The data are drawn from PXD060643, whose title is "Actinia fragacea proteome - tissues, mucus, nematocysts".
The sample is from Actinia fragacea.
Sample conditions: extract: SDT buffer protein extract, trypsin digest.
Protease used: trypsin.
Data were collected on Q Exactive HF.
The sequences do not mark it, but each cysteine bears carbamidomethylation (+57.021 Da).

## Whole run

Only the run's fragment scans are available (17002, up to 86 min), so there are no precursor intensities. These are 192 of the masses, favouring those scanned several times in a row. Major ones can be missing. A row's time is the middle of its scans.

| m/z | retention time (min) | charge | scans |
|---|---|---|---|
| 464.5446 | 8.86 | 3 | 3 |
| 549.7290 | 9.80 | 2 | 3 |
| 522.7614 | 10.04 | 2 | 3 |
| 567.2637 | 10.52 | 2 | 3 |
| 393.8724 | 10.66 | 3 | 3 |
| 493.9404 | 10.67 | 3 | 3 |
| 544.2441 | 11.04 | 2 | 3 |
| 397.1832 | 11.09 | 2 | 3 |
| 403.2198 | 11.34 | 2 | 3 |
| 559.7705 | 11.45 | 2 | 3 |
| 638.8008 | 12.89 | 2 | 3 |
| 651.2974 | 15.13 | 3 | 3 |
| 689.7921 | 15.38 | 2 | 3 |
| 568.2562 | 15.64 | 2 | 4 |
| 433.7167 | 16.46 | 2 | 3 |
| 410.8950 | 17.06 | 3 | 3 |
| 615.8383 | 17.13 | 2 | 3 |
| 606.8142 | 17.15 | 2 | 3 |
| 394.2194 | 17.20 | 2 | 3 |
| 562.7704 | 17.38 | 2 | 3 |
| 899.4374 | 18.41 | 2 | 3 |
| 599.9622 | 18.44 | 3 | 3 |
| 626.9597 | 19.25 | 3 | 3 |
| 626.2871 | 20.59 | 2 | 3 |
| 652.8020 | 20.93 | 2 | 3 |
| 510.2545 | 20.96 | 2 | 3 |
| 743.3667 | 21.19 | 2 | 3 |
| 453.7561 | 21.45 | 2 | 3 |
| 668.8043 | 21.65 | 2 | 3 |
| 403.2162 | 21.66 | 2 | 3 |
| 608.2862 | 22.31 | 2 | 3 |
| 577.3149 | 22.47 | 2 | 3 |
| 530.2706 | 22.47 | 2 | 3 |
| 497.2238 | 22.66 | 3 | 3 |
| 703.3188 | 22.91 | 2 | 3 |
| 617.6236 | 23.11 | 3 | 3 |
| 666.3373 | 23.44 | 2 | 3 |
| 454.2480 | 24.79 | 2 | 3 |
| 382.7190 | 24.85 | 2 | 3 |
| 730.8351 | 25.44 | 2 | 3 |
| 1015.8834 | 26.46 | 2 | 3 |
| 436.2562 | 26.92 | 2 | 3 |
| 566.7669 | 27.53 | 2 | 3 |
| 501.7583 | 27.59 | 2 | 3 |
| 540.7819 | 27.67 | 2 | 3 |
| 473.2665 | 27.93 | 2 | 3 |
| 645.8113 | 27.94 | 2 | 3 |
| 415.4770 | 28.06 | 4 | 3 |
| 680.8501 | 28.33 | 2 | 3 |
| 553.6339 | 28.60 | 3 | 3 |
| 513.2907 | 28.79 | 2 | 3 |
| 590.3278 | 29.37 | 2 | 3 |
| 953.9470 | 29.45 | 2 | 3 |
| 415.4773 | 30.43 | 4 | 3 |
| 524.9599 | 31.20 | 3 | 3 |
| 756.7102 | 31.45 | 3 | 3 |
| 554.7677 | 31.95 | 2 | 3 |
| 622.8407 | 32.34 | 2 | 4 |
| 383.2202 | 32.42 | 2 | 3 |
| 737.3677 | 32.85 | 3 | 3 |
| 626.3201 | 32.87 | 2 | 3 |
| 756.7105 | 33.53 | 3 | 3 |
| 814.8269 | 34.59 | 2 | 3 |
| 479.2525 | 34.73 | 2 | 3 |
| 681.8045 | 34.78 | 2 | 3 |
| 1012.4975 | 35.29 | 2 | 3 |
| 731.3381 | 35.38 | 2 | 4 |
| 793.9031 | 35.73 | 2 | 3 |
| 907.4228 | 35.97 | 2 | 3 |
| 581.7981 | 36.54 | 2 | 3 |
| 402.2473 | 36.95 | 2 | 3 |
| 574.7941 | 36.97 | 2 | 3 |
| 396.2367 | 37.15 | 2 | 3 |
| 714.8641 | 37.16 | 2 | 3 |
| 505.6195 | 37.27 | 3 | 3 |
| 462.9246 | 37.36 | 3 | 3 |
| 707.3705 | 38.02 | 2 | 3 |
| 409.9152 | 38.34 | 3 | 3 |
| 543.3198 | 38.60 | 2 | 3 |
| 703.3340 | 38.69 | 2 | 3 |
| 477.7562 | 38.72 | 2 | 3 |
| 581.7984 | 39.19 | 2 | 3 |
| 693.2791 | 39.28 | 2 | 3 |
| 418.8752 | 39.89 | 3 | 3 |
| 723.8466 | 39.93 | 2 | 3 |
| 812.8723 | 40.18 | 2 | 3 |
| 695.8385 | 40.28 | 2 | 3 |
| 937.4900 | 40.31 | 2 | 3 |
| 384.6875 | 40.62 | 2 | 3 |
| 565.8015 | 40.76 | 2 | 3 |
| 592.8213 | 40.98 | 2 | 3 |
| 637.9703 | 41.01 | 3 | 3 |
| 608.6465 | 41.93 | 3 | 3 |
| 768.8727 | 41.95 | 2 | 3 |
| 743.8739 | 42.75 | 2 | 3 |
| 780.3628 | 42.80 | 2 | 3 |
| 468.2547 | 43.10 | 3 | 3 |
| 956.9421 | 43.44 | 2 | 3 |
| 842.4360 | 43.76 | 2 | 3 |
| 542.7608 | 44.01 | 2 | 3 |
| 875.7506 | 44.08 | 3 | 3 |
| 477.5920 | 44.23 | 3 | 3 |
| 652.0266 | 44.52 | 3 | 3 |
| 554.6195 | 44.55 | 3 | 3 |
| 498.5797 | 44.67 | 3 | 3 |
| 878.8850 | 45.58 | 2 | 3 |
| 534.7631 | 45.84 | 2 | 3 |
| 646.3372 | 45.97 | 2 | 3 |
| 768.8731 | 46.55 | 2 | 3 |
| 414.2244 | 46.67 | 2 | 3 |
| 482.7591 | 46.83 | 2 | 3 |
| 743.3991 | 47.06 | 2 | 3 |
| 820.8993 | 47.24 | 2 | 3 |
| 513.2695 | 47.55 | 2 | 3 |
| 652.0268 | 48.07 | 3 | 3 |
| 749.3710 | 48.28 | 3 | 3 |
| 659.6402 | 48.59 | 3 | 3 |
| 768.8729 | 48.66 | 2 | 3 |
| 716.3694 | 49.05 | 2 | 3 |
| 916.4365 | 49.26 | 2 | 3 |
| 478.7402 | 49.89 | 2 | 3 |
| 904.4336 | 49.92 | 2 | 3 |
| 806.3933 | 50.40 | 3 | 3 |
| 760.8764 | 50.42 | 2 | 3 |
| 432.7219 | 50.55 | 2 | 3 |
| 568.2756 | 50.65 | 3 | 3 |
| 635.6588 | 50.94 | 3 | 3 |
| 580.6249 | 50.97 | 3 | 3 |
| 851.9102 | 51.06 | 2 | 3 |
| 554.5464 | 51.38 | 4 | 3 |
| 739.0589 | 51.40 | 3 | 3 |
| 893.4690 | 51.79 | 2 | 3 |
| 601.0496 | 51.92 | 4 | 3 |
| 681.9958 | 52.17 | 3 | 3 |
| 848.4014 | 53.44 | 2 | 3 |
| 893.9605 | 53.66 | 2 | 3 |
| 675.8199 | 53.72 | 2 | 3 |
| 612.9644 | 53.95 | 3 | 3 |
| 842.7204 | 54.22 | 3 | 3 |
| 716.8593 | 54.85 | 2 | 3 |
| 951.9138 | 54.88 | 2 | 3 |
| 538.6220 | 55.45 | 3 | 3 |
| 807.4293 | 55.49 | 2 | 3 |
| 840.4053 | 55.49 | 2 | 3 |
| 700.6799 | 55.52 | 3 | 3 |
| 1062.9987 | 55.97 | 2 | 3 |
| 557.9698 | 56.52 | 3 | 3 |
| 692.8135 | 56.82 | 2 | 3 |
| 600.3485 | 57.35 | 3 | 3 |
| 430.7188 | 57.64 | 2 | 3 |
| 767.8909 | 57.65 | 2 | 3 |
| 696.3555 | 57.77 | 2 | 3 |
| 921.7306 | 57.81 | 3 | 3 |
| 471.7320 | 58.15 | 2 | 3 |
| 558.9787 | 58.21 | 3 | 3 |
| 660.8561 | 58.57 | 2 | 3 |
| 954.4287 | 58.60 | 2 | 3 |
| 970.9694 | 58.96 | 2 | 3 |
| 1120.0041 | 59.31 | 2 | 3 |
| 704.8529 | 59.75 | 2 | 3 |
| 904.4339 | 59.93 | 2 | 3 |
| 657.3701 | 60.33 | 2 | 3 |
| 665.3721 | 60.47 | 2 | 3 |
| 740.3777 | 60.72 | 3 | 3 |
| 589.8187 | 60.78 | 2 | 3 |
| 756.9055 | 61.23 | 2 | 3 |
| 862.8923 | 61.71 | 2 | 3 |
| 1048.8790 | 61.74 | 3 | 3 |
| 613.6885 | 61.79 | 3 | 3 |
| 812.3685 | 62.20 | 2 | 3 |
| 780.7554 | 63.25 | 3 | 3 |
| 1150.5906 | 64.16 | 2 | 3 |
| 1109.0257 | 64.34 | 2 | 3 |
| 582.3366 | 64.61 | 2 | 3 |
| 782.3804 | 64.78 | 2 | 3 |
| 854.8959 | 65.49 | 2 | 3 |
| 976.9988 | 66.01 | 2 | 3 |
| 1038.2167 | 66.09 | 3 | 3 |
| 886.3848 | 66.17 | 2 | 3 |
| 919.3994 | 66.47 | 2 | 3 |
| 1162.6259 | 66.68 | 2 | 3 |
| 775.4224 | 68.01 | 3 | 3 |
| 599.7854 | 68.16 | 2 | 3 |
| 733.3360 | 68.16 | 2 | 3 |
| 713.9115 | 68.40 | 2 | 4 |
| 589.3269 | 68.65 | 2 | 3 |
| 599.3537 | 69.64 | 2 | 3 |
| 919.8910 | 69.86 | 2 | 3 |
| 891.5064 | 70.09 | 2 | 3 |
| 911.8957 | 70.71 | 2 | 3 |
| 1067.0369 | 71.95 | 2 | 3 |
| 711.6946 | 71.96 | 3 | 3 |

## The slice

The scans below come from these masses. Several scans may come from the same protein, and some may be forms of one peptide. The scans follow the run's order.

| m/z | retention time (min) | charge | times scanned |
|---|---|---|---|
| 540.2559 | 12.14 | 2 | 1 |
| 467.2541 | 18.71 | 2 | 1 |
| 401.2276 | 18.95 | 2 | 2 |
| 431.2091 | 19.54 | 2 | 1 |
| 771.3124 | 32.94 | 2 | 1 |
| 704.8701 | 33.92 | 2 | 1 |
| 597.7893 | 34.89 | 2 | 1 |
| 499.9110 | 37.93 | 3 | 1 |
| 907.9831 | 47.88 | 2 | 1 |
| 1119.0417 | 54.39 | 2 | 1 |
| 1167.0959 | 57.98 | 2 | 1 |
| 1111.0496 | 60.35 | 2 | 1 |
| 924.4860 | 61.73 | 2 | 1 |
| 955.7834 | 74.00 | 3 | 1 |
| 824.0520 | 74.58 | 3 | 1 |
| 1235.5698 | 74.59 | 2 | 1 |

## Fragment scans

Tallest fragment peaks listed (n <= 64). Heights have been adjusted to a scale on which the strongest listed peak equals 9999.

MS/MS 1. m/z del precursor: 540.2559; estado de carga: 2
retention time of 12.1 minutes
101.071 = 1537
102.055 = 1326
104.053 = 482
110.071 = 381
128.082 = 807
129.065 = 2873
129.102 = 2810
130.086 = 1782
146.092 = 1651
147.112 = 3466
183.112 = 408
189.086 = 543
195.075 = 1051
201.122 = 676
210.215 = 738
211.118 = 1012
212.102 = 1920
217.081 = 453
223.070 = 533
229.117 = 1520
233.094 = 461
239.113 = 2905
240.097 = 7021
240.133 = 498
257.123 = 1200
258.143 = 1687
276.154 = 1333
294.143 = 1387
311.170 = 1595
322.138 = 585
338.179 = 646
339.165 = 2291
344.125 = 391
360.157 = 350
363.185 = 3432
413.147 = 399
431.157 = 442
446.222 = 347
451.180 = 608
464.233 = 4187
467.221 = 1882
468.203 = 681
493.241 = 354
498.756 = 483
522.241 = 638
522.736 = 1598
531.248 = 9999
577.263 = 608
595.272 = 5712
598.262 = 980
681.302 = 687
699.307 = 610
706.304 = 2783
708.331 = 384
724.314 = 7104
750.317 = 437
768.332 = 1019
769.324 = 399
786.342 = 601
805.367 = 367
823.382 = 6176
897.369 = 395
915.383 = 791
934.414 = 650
Annotation:
147.112 y1
276.154 y2
363.185 y3
464.233 y4
595.272 y5
724.314 y6
823.382 y7
257.123 b2
129.102 y1-H2O
130.086 y1-NH3
258.143 y2-H2O
446.222 y4-H2O
577.263 y5-H2O
706.304 y6-H2O
805.367 y7-H2O
934.414 y8-NH3
239.113 b2-H2O
240.097 b2-NH3
338.179 b3-H2O
339.165 b3-NH3
467.221 b4-H2O
468.203 b4-NH3
598.262 b5-H2O
699.307 b6-H2O
786.342 b7-H2O
915.383 b8-H2O
101.071 a1
531.248 p-H2O^2
189.086 int. TS
201.122 int. VE-CO
217.081 int. SE
229.117 int. VE
233.094 int. MT
360.157 int. VEM
102.055 Imm-E
104.053 Imm-M
Leading candidate: QQVEMTSEK (firm, 99%)
From: Betaine--homocysteine S-methyltransferase 1-like isoform X1 (LOC116297504, A0A6P8I1E8, Actinia tenebrosa)

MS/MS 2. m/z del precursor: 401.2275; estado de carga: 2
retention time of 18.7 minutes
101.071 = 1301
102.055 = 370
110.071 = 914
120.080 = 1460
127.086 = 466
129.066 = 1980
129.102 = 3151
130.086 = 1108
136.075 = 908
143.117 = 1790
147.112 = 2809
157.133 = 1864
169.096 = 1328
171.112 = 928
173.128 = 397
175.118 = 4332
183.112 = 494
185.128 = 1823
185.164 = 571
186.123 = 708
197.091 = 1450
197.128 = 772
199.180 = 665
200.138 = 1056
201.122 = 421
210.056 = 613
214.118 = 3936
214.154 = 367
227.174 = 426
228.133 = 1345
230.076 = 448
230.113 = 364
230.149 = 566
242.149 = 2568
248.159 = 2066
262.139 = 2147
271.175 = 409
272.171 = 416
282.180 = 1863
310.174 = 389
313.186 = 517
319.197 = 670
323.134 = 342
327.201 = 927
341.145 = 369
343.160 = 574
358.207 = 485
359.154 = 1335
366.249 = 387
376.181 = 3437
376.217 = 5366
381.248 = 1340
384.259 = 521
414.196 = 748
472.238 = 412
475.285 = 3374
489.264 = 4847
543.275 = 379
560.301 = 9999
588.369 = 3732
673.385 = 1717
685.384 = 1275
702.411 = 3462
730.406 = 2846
Annotation:
147.112 y1
262.139 y2
376.181 y3
489.264 y4
560.301 y5
673.385 y6
730.406 y7
129.066 b2
242.149 b3
313.186 b4
129.102 y1-H2O
130.086 y1-NH3
359.154 y3-NH3
472.238 y4-NH3
543.275 y5-NH3
101.071 a2
214.154 a3
343.160 int. LND
414.196 int. ALND
Leading candidate: AGLALNDK (firm, 99%)
From: Glyceraldehyde-3-phosphate dehydrogenase (LOC116300146, A0A6P8I9T7, Actinia tenebrosa)

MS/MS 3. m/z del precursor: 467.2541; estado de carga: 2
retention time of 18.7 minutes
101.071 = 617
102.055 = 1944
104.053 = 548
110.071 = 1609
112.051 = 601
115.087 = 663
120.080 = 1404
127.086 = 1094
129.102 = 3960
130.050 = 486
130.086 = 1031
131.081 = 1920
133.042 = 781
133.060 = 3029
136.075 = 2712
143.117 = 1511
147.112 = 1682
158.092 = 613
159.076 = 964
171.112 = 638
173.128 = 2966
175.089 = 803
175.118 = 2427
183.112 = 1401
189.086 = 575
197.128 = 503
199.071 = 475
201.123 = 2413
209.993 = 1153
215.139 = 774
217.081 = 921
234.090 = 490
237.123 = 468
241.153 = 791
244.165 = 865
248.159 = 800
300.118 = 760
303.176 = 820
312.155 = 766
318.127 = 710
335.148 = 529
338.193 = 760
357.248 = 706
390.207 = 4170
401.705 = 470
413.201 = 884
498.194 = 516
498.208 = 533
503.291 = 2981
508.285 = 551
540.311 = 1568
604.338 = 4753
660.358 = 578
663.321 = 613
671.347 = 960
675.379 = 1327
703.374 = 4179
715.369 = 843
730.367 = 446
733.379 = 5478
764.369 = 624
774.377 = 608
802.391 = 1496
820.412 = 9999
Annotation:
175.118 y1
303.176 y3
390.207 y4
503.291 y5
604.338 y6
733.379 y7
820.412 y8
201.123 b2
158.092 y1-NH3
715.369 y7-H2O
401.705 y8-H2O^2
183.112 b2-H2O
312.155 b3-H2O
413.201 b4-H2O
173.128 a2
131.081 int. SA-CO
159.076 int. SA
189.086 int. SE-CO
197.128 int. TL-H2O
199.071 int. SE-H2O
215.139 int. TL
217.081 int. SE
300.118 int. SET-H2O
318.127 int. SET
102.055 Imm-E
Leading candidate: ISETLSAGR (firm, 99%)
From: Actin-related protein 3 (LOC116306201, A0A6P8J1Y2, Actinia tenebrosa)

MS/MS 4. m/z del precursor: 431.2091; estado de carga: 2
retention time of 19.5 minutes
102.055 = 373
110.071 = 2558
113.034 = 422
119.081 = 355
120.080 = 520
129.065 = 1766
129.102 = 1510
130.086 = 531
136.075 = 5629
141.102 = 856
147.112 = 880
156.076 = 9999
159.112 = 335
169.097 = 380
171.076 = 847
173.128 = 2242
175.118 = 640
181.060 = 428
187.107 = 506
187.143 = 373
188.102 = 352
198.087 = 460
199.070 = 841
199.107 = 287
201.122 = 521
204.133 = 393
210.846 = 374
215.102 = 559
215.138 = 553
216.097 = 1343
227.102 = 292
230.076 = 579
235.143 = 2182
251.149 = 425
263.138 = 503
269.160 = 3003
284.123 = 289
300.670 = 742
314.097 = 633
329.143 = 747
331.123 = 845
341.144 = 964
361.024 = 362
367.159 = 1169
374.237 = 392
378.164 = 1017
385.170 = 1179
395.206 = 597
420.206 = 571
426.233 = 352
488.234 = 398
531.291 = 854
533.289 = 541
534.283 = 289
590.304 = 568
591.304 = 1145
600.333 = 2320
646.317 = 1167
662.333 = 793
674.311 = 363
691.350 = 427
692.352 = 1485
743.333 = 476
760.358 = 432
Annotation:
147.112 y1
204.133 y2
531.291 y5
646.317 y6
760.358 y8
216.097 b3
331.123 b4
129.102 y1-H2O
130.086 y1-NH3
187.107 y2-NH3
743.333 y8-NH3
198.087 b3-H2O
188.102 a3
Leading candidate: TGGDVPMGK (fair, 75%)
From: Acetyl-coenzyme A synthetase (LOC116287700, A0A6P8H1G6, Actinia tenebrosa), if the peptide is right

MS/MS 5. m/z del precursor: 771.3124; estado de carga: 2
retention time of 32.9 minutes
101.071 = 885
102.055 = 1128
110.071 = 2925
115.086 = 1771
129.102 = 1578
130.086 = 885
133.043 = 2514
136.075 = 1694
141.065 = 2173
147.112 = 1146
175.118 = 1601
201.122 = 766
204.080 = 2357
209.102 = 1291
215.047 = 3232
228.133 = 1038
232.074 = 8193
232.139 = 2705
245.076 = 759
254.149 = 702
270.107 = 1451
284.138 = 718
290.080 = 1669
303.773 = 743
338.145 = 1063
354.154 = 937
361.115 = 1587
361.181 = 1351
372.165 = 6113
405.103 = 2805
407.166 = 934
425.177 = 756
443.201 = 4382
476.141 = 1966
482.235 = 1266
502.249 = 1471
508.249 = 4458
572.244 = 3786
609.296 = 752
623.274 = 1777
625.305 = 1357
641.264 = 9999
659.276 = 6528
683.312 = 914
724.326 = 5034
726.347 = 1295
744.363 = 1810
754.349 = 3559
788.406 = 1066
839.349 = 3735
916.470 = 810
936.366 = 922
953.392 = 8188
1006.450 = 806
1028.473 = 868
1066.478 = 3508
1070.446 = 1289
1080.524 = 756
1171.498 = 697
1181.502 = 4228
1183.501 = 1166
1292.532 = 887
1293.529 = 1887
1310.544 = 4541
Annotation: no ion series assigned
Leading candidate: no reliable match

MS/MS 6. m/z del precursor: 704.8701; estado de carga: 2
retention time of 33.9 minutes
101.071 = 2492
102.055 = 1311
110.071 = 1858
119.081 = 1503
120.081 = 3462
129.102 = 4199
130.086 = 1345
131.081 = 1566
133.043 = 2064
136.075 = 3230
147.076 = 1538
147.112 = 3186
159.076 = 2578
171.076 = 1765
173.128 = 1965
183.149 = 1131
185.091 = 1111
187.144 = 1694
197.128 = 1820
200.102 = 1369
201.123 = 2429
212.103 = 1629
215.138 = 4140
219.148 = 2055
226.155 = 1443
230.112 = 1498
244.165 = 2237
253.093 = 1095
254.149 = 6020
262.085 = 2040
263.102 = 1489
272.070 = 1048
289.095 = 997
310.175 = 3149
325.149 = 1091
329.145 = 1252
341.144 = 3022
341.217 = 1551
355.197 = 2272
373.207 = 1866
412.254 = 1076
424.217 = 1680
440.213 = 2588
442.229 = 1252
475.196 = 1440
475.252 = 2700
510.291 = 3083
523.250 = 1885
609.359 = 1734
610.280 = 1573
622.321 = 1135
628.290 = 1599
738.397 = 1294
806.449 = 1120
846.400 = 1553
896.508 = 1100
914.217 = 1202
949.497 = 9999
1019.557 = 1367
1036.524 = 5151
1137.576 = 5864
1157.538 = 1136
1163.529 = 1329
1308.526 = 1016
Annotation:
147.112 y1
310.175 y2
510.291 y4
609.359 y5
738.397 y6
949.497 y8
475.252 y8^2
1036.524 y9
1137.576 y10
159.076 b2
373.207 b4
129.102 y1-H2O
130.086 y1-NH3
254.149 b3-H2O
355.197 b4-H2O
442.229 b5-H2O
131.081 a2
244.165 a3
173.128 int. VT-CO
185.091 int. SP
187.144 int. TI-CO
197.128 int. TI-H2O
201.123 int. VT
212.103 int. PN
215.138 int. TI
341.144 int. PNE
440.213 int. PNEV
102.055 Imm-E
136.075 Imm-Y
Leading candidate: GTITSPNEVTVYK (firm, 99%)
From: Dihydrolipoyl dehydrogenase (LOC116287806, A0A6P8H1U8, Actinia tenebrosa)

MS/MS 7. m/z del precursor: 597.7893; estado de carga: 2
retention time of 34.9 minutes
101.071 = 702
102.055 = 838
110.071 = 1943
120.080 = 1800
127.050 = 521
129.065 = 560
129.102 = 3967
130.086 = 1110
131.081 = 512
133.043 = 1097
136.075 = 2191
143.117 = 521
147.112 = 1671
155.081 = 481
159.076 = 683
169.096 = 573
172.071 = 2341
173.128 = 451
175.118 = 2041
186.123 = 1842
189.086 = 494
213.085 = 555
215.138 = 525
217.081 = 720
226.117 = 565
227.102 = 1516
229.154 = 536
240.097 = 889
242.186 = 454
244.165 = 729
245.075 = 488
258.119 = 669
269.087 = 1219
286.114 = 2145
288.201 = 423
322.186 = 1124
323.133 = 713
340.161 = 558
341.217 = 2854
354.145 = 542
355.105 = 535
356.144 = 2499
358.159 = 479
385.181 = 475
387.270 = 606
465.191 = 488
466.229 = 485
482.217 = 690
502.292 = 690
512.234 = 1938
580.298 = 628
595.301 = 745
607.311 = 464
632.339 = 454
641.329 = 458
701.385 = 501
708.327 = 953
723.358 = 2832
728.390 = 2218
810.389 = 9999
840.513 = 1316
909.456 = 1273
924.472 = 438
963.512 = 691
Annotation:
175.118 y1
322.186 y2
482.217 y3
595.301 y4
723.358 y6
810.389 y7
909.456 y8
172.071 b2
286.114 b3
385.181 b4
465.191 y3-NH3
269.087 b3-NH3
258.119 a3
120.080 Imm-F
133.043 Imm-C(cam)
Leading candidate: GNNVSGALCFR (firm, 99%)
From: Acetyl-coenzyme A synthetase (LOC116287700, A0A6P8H1G6, Actinia tenebrosa)

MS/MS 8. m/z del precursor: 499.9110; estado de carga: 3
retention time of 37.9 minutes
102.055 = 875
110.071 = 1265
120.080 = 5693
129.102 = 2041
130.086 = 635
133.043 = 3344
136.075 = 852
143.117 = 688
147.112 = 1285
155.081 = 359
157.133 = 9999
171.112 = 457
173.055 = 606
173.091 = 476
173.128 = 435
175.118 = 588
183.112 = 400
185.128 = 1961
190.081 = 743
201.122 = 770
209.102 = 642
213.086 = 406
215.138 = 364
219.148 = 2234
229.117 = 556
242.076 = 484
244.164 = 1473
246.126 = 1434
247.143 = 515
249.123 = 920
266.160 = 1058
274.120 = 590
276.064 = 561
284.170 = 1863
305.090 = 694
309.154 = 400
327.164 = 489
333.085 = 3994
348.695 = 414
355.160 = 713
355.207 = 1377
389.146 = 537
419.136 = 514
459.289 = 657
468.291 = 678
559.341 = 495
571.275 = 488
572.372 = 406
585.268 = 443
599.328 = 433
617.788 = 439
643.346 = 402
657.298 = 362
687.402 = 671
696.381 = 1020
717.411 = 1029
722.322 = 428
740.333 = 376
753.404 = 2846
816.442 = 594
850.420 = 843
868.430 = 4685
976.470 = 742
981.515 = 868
Annotation:
147.112 y1
284.170 y2
355.207 y3
468.291 y4
599.328 y5
696.381 y6
348.695 y6^2
753.404 y7
868.430 y8
981.515 y9
571.275 y10^2
657.298 y12^2
185.128 b2
129.102 y1-H2O
130.086 y1-NH3
266.160 y2-H2O
850.420 y8-H2O
157.133 a2
143.117 int. IG-CO
155.081 int. GP
171.112 int. IG
173.055 int. GD
201.122 int. ID-CO
209.102 int. AH
229.117 int. ID
246.126 int. CI-CO
274.120 int. CI
276.064 int. DC
333.085 int. GDC
389.146 int. DCI
110.071 Imm-H
133.043 Imm-C(cam)
Leading candidate: AIGDCIDGPMLAHK (firm, 99%)
From: Dihydrolipoyl dehydrogenase (LOC116287806, A0A6P8H1U8, Actinia tenebrosa)

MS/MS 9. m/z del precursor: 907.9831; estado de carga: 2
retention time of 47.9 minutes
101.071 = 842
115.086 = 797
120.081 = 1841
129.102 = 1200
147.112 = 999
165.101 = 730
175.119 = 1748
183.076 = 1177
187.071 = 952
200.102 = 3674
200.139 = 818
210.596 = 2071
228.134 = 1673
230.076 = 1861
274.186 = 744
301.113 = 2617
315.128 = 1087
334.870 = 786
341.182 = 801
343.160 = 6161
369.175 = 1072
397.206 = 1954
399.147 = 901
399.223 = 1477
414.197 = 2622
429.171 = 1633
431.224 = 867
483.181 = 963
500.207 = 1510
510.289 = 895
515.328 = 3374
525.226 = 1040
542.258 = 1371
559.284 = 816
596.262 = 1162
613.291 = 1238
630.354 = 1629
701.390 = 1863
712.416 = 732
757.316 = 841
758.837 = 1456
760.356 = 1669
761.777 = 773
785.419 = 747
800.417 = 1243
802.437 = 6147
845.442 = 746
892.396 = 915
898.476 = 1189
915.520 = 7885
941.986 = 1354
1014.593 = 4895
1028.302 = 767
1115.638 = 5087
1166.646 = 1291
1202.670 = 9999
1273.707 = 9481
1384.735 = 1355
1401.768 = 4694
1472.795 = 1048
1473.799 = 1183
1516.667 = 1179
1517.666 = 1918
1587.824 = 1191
Annotation:
175.119 y1
274.186 y2
515.328 y4
630.354 y5
701.390 y6
802.437 y7
915.520 y8
1014.593 y9
1115.638 y10
1202.670 y11
1273.707 y12
1401.768 y13
1472.795 y14
1587.824 y15
228.134 b2
343.160 b3
414.197 b4
542.258 b5
613.291 b6
785.419 y7-NH3
1384.735 y13-NH3
525.226 b5-NH3
596.262 b6-NH3
200.139 a2
187.071 int. DA
200.102 int. AQ
230.076 int. ND
301.113 int. NDA
315.128 int. DAQ
429.171 int. NDAQ
101.071 Imm-Q
1473.799 y14 13C
Leading candidate: INDAQASTVITADQIVR (firm, 99%)
From: Acetyl-coenzyme A synthetase (LOC116287700, A0A6P8H1G6, Actinia tenebrosa)

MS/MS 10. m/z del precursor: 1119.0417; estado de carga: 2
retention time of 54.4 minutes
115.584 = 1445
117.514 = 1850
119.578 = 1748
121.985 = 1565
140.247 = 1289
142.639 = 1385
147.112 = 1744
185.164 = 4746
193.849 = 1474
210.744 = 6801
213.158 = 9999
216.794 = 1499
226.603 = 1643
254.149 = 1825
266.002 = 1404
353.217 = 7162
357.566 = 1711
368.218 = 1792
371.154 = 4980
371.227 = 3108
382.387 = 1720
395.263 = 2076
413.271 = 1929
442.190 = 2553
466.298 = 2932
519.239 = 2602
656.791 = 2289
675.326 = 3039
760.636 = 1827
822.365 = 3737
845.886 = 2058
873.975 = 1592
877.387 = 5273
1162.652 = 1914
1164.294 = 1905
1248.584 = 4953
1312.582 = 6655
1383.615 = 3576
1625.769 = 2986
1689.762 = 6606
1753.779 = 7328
Annotation:
147.112 y1
519.239 y4
675.326 y6
822.365 y7
1312.582 y11
656.791 y11^2
1383.615 y12
1753.779 y16
877.387 y16^2
213.158 b2
413.271 b4
1248.584 y11-CH4SO
1689.762 y16-CH4SO
395.263 b4-H2O
466.298 b5-H2O
185.164 a2
371.154 int. PSAD
442.190 int. PSADA
Leading candidate: VIISAPSADAPM(ox)FVM(ox)GVNEEK (good, 90%)
From: Glyceraldehyde-3-phosphate dehydrogenase (LOC116300146, A0A6P8I9T7, Actinia tenebrosa)

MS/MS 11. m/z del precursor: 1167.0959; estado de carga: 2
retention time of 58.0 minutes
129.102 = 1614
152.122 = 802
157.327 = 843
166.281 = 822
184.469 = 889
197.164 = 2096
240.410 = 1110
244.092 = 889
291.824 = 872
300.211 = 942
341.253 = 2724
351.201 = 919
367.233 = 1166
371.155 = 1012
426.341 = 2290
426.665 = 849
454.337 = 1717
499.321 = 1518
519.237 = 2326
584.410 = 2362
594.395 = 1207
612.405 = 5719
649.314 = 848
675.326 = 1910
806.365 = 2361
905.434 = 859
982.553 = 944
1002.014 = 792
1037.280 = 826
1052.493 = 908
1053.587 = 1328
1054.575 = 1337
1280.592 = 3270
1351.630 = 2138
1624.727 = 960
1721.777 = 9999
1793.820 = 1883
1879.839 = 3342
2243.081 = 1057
Annotation:
519.237 y4
675.326 y6
806.365 y7
905.434 y8
1052.493 y9
1280.592 y11
1351.630 y12
1624.727 y15
1721.777 y16
1879.839 y18
341.253 b3
454.337 b4
612.405 b6
982.553 b10
1053.587 b11
129.102 y1-H2O
594.395 b6-H2O
426.341 a4
584.410 a6
244.092 int. NE
371.155 int. PSAD
Leading candidate: KVIISAPSADAPMFVMGVNEEK (firm, 99%)
From: Glyceraldehyde-3-phosphate dehydrogenase (LOC116300146, A0A6P8I9T7, Actinia tenebrosa)

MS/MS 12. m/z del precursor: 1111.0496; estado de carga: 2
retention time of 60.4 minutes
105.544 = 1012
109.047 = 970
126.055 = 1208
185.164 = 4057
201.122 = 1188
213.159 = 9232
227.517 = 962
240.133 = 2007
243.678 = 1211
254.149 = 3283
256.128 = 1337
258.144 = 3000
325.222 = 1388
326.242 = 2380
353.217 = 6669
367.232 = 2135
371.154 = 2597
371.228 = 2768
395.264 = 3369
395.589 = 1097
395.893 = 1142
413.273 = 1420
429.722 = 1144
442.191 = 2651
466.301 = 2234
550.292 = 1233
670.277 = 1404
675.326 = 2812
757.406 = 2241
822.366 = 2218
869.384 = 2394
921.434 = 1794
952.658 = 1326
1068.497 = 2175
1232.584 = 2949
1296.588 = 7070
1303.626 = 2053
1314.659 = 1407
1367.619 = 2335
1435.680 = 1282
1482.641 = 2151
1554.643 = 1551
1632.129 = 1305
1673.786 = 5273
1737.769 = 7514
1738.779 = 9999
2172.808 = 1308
Relative to scan 10, this peptide measures about 15.98 Da lighter. Recurring here: scan 10's b2, b4, y6 and y7. Moved by the same mass, divided by the ion's charge: that scan's y11 to 1296.588, y12 to 1367.619, y16 to 1737.769, y16^2 to 869.384.
Annotation:
675.326 y6
822.366 y7
921.434 y8
1068.497 y9
1296.588 y11
1367.619 y12
1482.641 y13
1737.769 y16
869.384 y16^2
213.159 b2
326.242 b3
413.273 b4
258.144 y2-H2O
1232.584 y11-CH4SO
1303.626 y12-CH4SO
395.264 b4-H2O
466.301 b5-H2O
185.164 a2
201.122 int. IS
256.128 int. SAP
371.154 int. PSAD
442.191 int. PSADA
1738.779 y16 13C
Leading candidate: VIISAPSADAPMFVM(ox)GVNEEK (firm, 99%)
From: Glyceraldehyde-3-phosphate dehydrogenase (LOC116300146, A0A6P8I9T7, Actinia tenebrosa)

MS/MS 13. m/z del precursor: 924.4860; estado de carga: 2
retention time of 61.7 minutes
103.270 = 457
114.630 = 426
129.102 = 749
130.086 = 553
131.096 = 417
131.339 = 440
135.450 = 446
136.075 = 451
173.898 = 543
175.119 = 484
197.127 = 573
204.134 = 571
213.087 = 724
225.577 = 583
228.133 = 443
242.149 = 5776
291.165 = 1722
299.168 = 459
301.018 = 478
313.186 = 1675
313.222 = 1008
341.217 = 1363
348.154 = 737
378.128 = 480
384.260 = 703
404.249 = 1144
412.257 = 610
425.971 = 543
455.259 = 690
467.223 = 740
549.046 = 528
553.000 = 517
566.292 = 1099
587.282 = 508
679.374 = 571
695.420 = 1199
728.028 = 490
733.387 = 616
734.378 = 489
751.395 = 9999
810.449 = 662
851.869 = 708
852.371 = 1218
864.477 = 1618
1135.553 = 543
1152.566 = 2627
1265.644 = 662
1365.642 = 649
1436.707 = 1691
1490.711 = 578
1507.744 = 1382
Annotation:
204.134 y2
291.165 y3
404.249 y4
751.395 y7
864.477 y8
1152.566 y10
1265.644 y11
1436.707 y13
1507.744 y14
242.149 b3
341.217 b4
412.257 b5
129.102 y1-H2O
130.086 y1-NH3
733.387 y7-H2O
1490.711 y14-NH3
566.292 b7-NH3
679.374 b8-NH3
313.222 a4
384.260 a5
228.133 int. NI
348.154 int. PSY
136.075 Imm-Y
Leading candidate: GALVAGNICQIPSYLSGK (firm, 99%)
From: Betaine--homocysteine S-methyltransferase 1-like isoform X1 (LOC116297504, A0A6P8I1E8, Actinia tenebrosa)

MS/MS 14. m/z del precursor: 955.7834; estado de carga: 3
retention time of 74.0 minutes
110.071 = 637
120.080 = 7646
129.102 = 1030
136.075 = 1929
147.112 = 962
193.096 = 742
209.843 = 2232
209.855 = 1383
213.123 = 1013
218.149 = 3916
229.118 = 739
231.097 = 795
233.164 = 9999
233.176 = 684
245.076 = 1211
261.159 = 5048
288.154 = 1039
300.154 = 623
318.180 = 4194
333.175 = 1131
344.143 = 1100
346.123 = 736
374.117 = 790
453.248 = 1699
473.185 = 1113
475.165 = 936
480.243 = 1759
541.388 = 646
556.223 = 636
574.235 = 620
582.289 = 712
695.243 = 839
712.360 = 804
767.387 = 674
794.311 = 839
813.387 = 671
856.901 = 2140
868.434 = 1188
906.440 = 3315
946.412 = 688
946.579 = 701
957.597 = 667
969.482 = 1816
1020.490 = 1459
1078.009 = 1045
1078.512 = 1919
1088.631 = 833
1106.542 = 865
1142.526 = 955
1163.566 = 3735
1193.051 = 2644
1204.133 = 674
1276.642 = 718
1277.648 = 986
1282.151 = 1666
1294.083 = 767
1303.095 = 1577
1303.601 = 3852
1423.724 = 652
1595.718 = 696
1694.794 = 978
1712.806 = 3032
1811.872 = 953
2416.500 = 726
Annotation:
147.112 y1
218.149 y2
333.175 y3
480.243 y4
767.387 y7
868.434 y8
969.482 y9
1106.542 y10
1163.566 y11
1276.642 y12
1423.724 y13
712.360 y13^2
813.387 y15^2
1712.806 y16
856.901 y16^2
1811.872 y17
906.440 y17^2
1020.490 y19^2
1078.009 y20^2
1142.526 y21^2
1193.051 y22^2
1303.095 y24^2
261.159 b2
318.180 b3
582.289 b5
129.102 y1-H2O
1694.794 y16-H2O
1294.083 y24-H2O^2
233.164 a2
229.118 int. EV
231.097 int. TE
245.076 int. ED
288.154 int. SSI
344.143 int. DEV
346.123 int. TED
374.117 int. EDE
473.185 int. EDEV
475.165 int. TEDE
110.071 Imm-H
120.080 Imm-F
136.075 Imm-Y
1078.512 y20^2 13C
1277.648 y12 13C
1303.601 y24^2 13C
Leading candidate: FLGYTEDEVVSSDFIGHTTSSIFDAK (firm, 99%)
From: Glyceraldehyde-3-phosphate dehydrogenase (LOC116300146, A0A6P8I9T7, Actinia tenebrosa)

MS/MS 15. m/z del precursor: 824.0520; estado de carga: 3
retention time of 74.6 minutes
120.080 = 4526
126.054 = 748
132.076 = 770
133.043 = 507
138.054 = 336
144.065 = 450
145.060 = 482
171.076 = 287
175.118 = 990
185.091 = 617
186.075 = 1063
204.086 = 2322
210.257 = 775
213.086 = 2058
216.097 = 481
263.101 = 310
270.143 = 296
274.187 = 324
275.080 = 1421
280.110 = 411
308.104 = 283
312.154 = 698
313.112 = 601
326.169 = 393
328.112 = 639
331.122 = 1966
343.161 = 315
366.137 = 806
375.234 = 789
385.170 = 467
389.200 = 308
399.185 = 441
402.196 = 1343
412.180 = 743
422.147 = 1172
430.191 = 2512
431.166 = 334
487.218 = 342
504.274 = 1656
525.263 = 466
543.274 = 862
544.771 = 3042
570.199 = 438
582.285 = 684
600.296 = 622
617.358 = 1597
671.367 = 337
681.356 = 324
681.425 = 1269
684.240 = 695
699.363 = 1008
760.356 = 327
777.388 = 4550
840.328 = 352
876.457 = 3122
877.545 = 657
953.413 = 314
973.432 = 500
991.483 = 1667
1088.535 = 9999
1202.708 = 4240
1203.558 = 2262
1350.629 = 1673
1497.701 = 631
Annotation:
175.118 y1
274.187 y2
375.234 y3
504.274 y4
617.358 y5
777.388 y6
389.200 y6^2
876.457 y7
991.483 y8
1088.535 y9
544.771 y9^2
1203.558 y10
1350.629 y11
1497.701 y12
145.060 b2
216.097 b3
331.122 b4
430.191 b5
543.274 b6
600.296 b7
699.363 b8
973.432 b10
760.356 y6-NH3
313.112 b4-H2O
412.180 b5-H2O
525.263 b6-H2O
582.285 b7-H2O
681.356 b8-H2O
402.196 a5
671.367 a8
185.091 int. DP-CO
213.086 int. DP
263.101 int. FD
275.080 int. NC
280.110 int. CF-CO
308.104 int. CF
312.154 int. PDV
328.112 int. DPD
343.161 int. GADV
422.147 int. NCF
431.166 int. GVNC
570.199 int. CFFD
120.080 Imm-F
133.043 Imm-C(cam)
Leading candidate: SGADVIGVNCFFDPDVCIETVR (firm, 99%)
From: Betaine--homocysteine S-methyltransferase 1-like isoform X1 (LOC116297504, A0A6P8I1E8, Actinia tenebrosa)

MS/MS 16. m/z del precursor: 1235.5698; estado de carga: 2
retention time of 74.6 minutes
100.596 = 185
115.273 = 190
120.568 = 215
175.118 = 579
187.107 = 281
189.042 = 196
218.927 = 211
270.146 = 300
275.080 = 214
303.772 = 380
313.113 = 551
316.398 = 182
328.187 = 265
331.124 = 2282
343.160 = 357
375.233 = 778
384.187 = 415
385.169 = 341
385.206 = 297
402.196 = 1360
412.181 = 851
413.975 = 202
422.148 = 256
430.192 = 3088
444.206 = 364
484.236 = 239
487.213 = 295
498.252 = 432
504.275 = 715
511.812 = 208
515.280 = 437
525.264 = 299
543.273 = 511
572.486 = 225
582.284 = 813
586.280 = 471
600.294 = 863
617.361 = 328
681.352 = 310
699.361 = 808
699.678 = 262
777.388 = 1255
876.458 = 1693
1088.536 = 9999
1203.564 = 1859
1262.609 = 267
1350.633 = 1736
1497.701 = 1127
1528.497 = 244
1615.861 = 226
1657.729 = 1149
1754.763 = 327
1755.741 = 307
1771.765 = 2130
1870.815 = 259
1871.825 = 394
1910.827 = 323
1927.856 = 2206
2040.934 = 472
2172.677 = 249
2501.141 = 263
Same neutral mass as scan 15, at another charge and at about the same time. Shared peaks include that scan's y4, y5, y6, y7, y9, y10, y11 and y12.
Annotation:
175.118 y1
375.233 y3
504.275 y4
617.361 y5
777.388 y6
876.458 y7
1088.536 y9
1203.564 y10
1350.633 y11
1497.701 y12
1657.729 y13
1771.765 y14
1927.856 y16
2040.934 y17
331.124 b4
430.192 b5
543.273 b6
600.294 b7
699.361 b8
1910.827 y16-NH3
313.113 b4-H2O
412.181 b5-H2O
525.264 b6-H2O
582.284 b7-H2O
681.352 b8-H2O
402.196 a5
515.280 a6
275.080 int. NC
328.187 int. DVI
343.160 int. GADV
385.206 int. DVIG
422.148 int. NCF
Leading candidate: SGADVIGVNCFFDPDVCIETVR (firm, 99%)
From: Betaine--homocysteine S-methyltransferase 1-like isoform X1 (LOC116297504, A0A6P8I1E8, Actinia tenebrosa)

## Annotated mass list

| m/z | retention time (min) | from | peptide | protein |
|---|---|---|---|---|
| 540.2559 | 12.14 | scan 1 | QQVEMTSEK | Betaine--homocysteine S-methyltransferase 1-like isoform X1 (A0A6P8I1E8) |
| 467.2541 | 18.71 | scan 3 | ISETLSAGR | Actin-related protein 3 (A0A6P8J1Y2) |
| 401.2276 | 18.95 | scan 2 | AGLALNDK | Glyceraldehyde-3-phosphate dehydrogenase (A0A6P8I9T7) |
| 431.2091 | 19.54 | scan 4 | TGGDVPMGK (uncertain) | Acetyl-coenzyme A synthetase (A0A6P8H1G6), if the peptide is right |
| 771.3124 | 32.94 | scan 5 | unknown | - |
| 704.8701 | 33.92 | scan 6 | GTITSPNEVTVYK | Dihydrolipoyl dehydrogenase (A0A6P8H1U8) |
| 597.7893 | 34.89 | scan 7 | GNNVSGALCFR | Acetyl-coenzyme A synthetase (A0A6P8H1G6) |
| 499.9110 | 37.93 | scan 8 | AIGDCIDGPMLAHK | Dihydrolipoyl dehydrogenase (A0A6P8H1U8) |
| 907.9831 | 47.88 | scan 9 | INDAQASTVITADQIVR | Acetyl-coenzyme A synthetase (A0A6P8H1G6) |
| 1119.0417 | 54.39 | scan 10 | VIISAPSADAPM(ox)FVM(ox)GVNEEK | Glyceraldehyde-3-phosphate dehydrogenase (A0A6P8I9T7) |
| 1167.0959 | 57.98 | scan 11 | KVIISAPSADAPMFVMGVNEEK | Glyceraldehyde-3-phosphate dehydrogenase (A0A6P8I9T7) |
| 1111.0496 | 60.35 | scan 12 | VIISAPSADAPMFVM(ox)GVNEEK | Glyceraldehyde-3-phosphate dehydrogenase (A0A6P8I9T7) |
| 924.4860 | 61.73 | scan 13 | GALVAGNICQIPSYLSGK | Betaine--homocysteine S-methyltransferase 1-like isoform X1 (A0A6P8I1E8) |
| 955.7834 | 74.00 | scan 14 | FLGYTEDEVVSSDFIGHTTSSIFDAK | Glyceraldehyde-3-phosphate dehydrogenase (A0A6P8I9T7) |
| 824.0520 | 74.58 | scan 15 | SGADVIGVNCFFDPDVCIETVR | Betaine--homocysteine S-methyltransferase 1-like isoform X1 (A0A6P8I1E8) |
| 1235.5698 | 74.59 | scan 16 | SGADVIGVNCFFDPDVCIETVR | Betaine--homocysteine S-methyltransferase 1-like isoform X1 (A0A6P8I1E8) |

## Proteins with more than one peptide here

- Scans 1, 13, 15 and 16: 3 peptides of Betaine--homocysteine S-methyltransferase 1-like isoform X1 (LOC116297504, A0A6P8I1E8, Actinia tenebrosa). These scans cover residues 108-125, 201-222 and 382-390 of its 408 residues.
- Scans 2, 10, 11, 12 and 14: 4 peptides of Glyceraldehyde-3-phosphate dehydrogenase (LOC116300146, A0A6P8I9T7, Actinia tenebrosa). These scans cover residues 117-138 and 273-306 of its 335 residues.
- Scans 6 and 8: 2 peptides of Dihydrolipoyl dehydrogenase (LOC116287806, A0A6P8H1U8, Actinia tenebrosa). These scans cover residues 156-168 and 354-367 of its 511 residues.
- Scans 7 and 9: 2 peptides of Acetyl-coenzyme A synthetase (LOC116287700, A0A6P8H1G6, Actinia tenebrosa). These scans cover residues 193-209 and 475-485 of its 677 residues. Scan 4 may belong here too.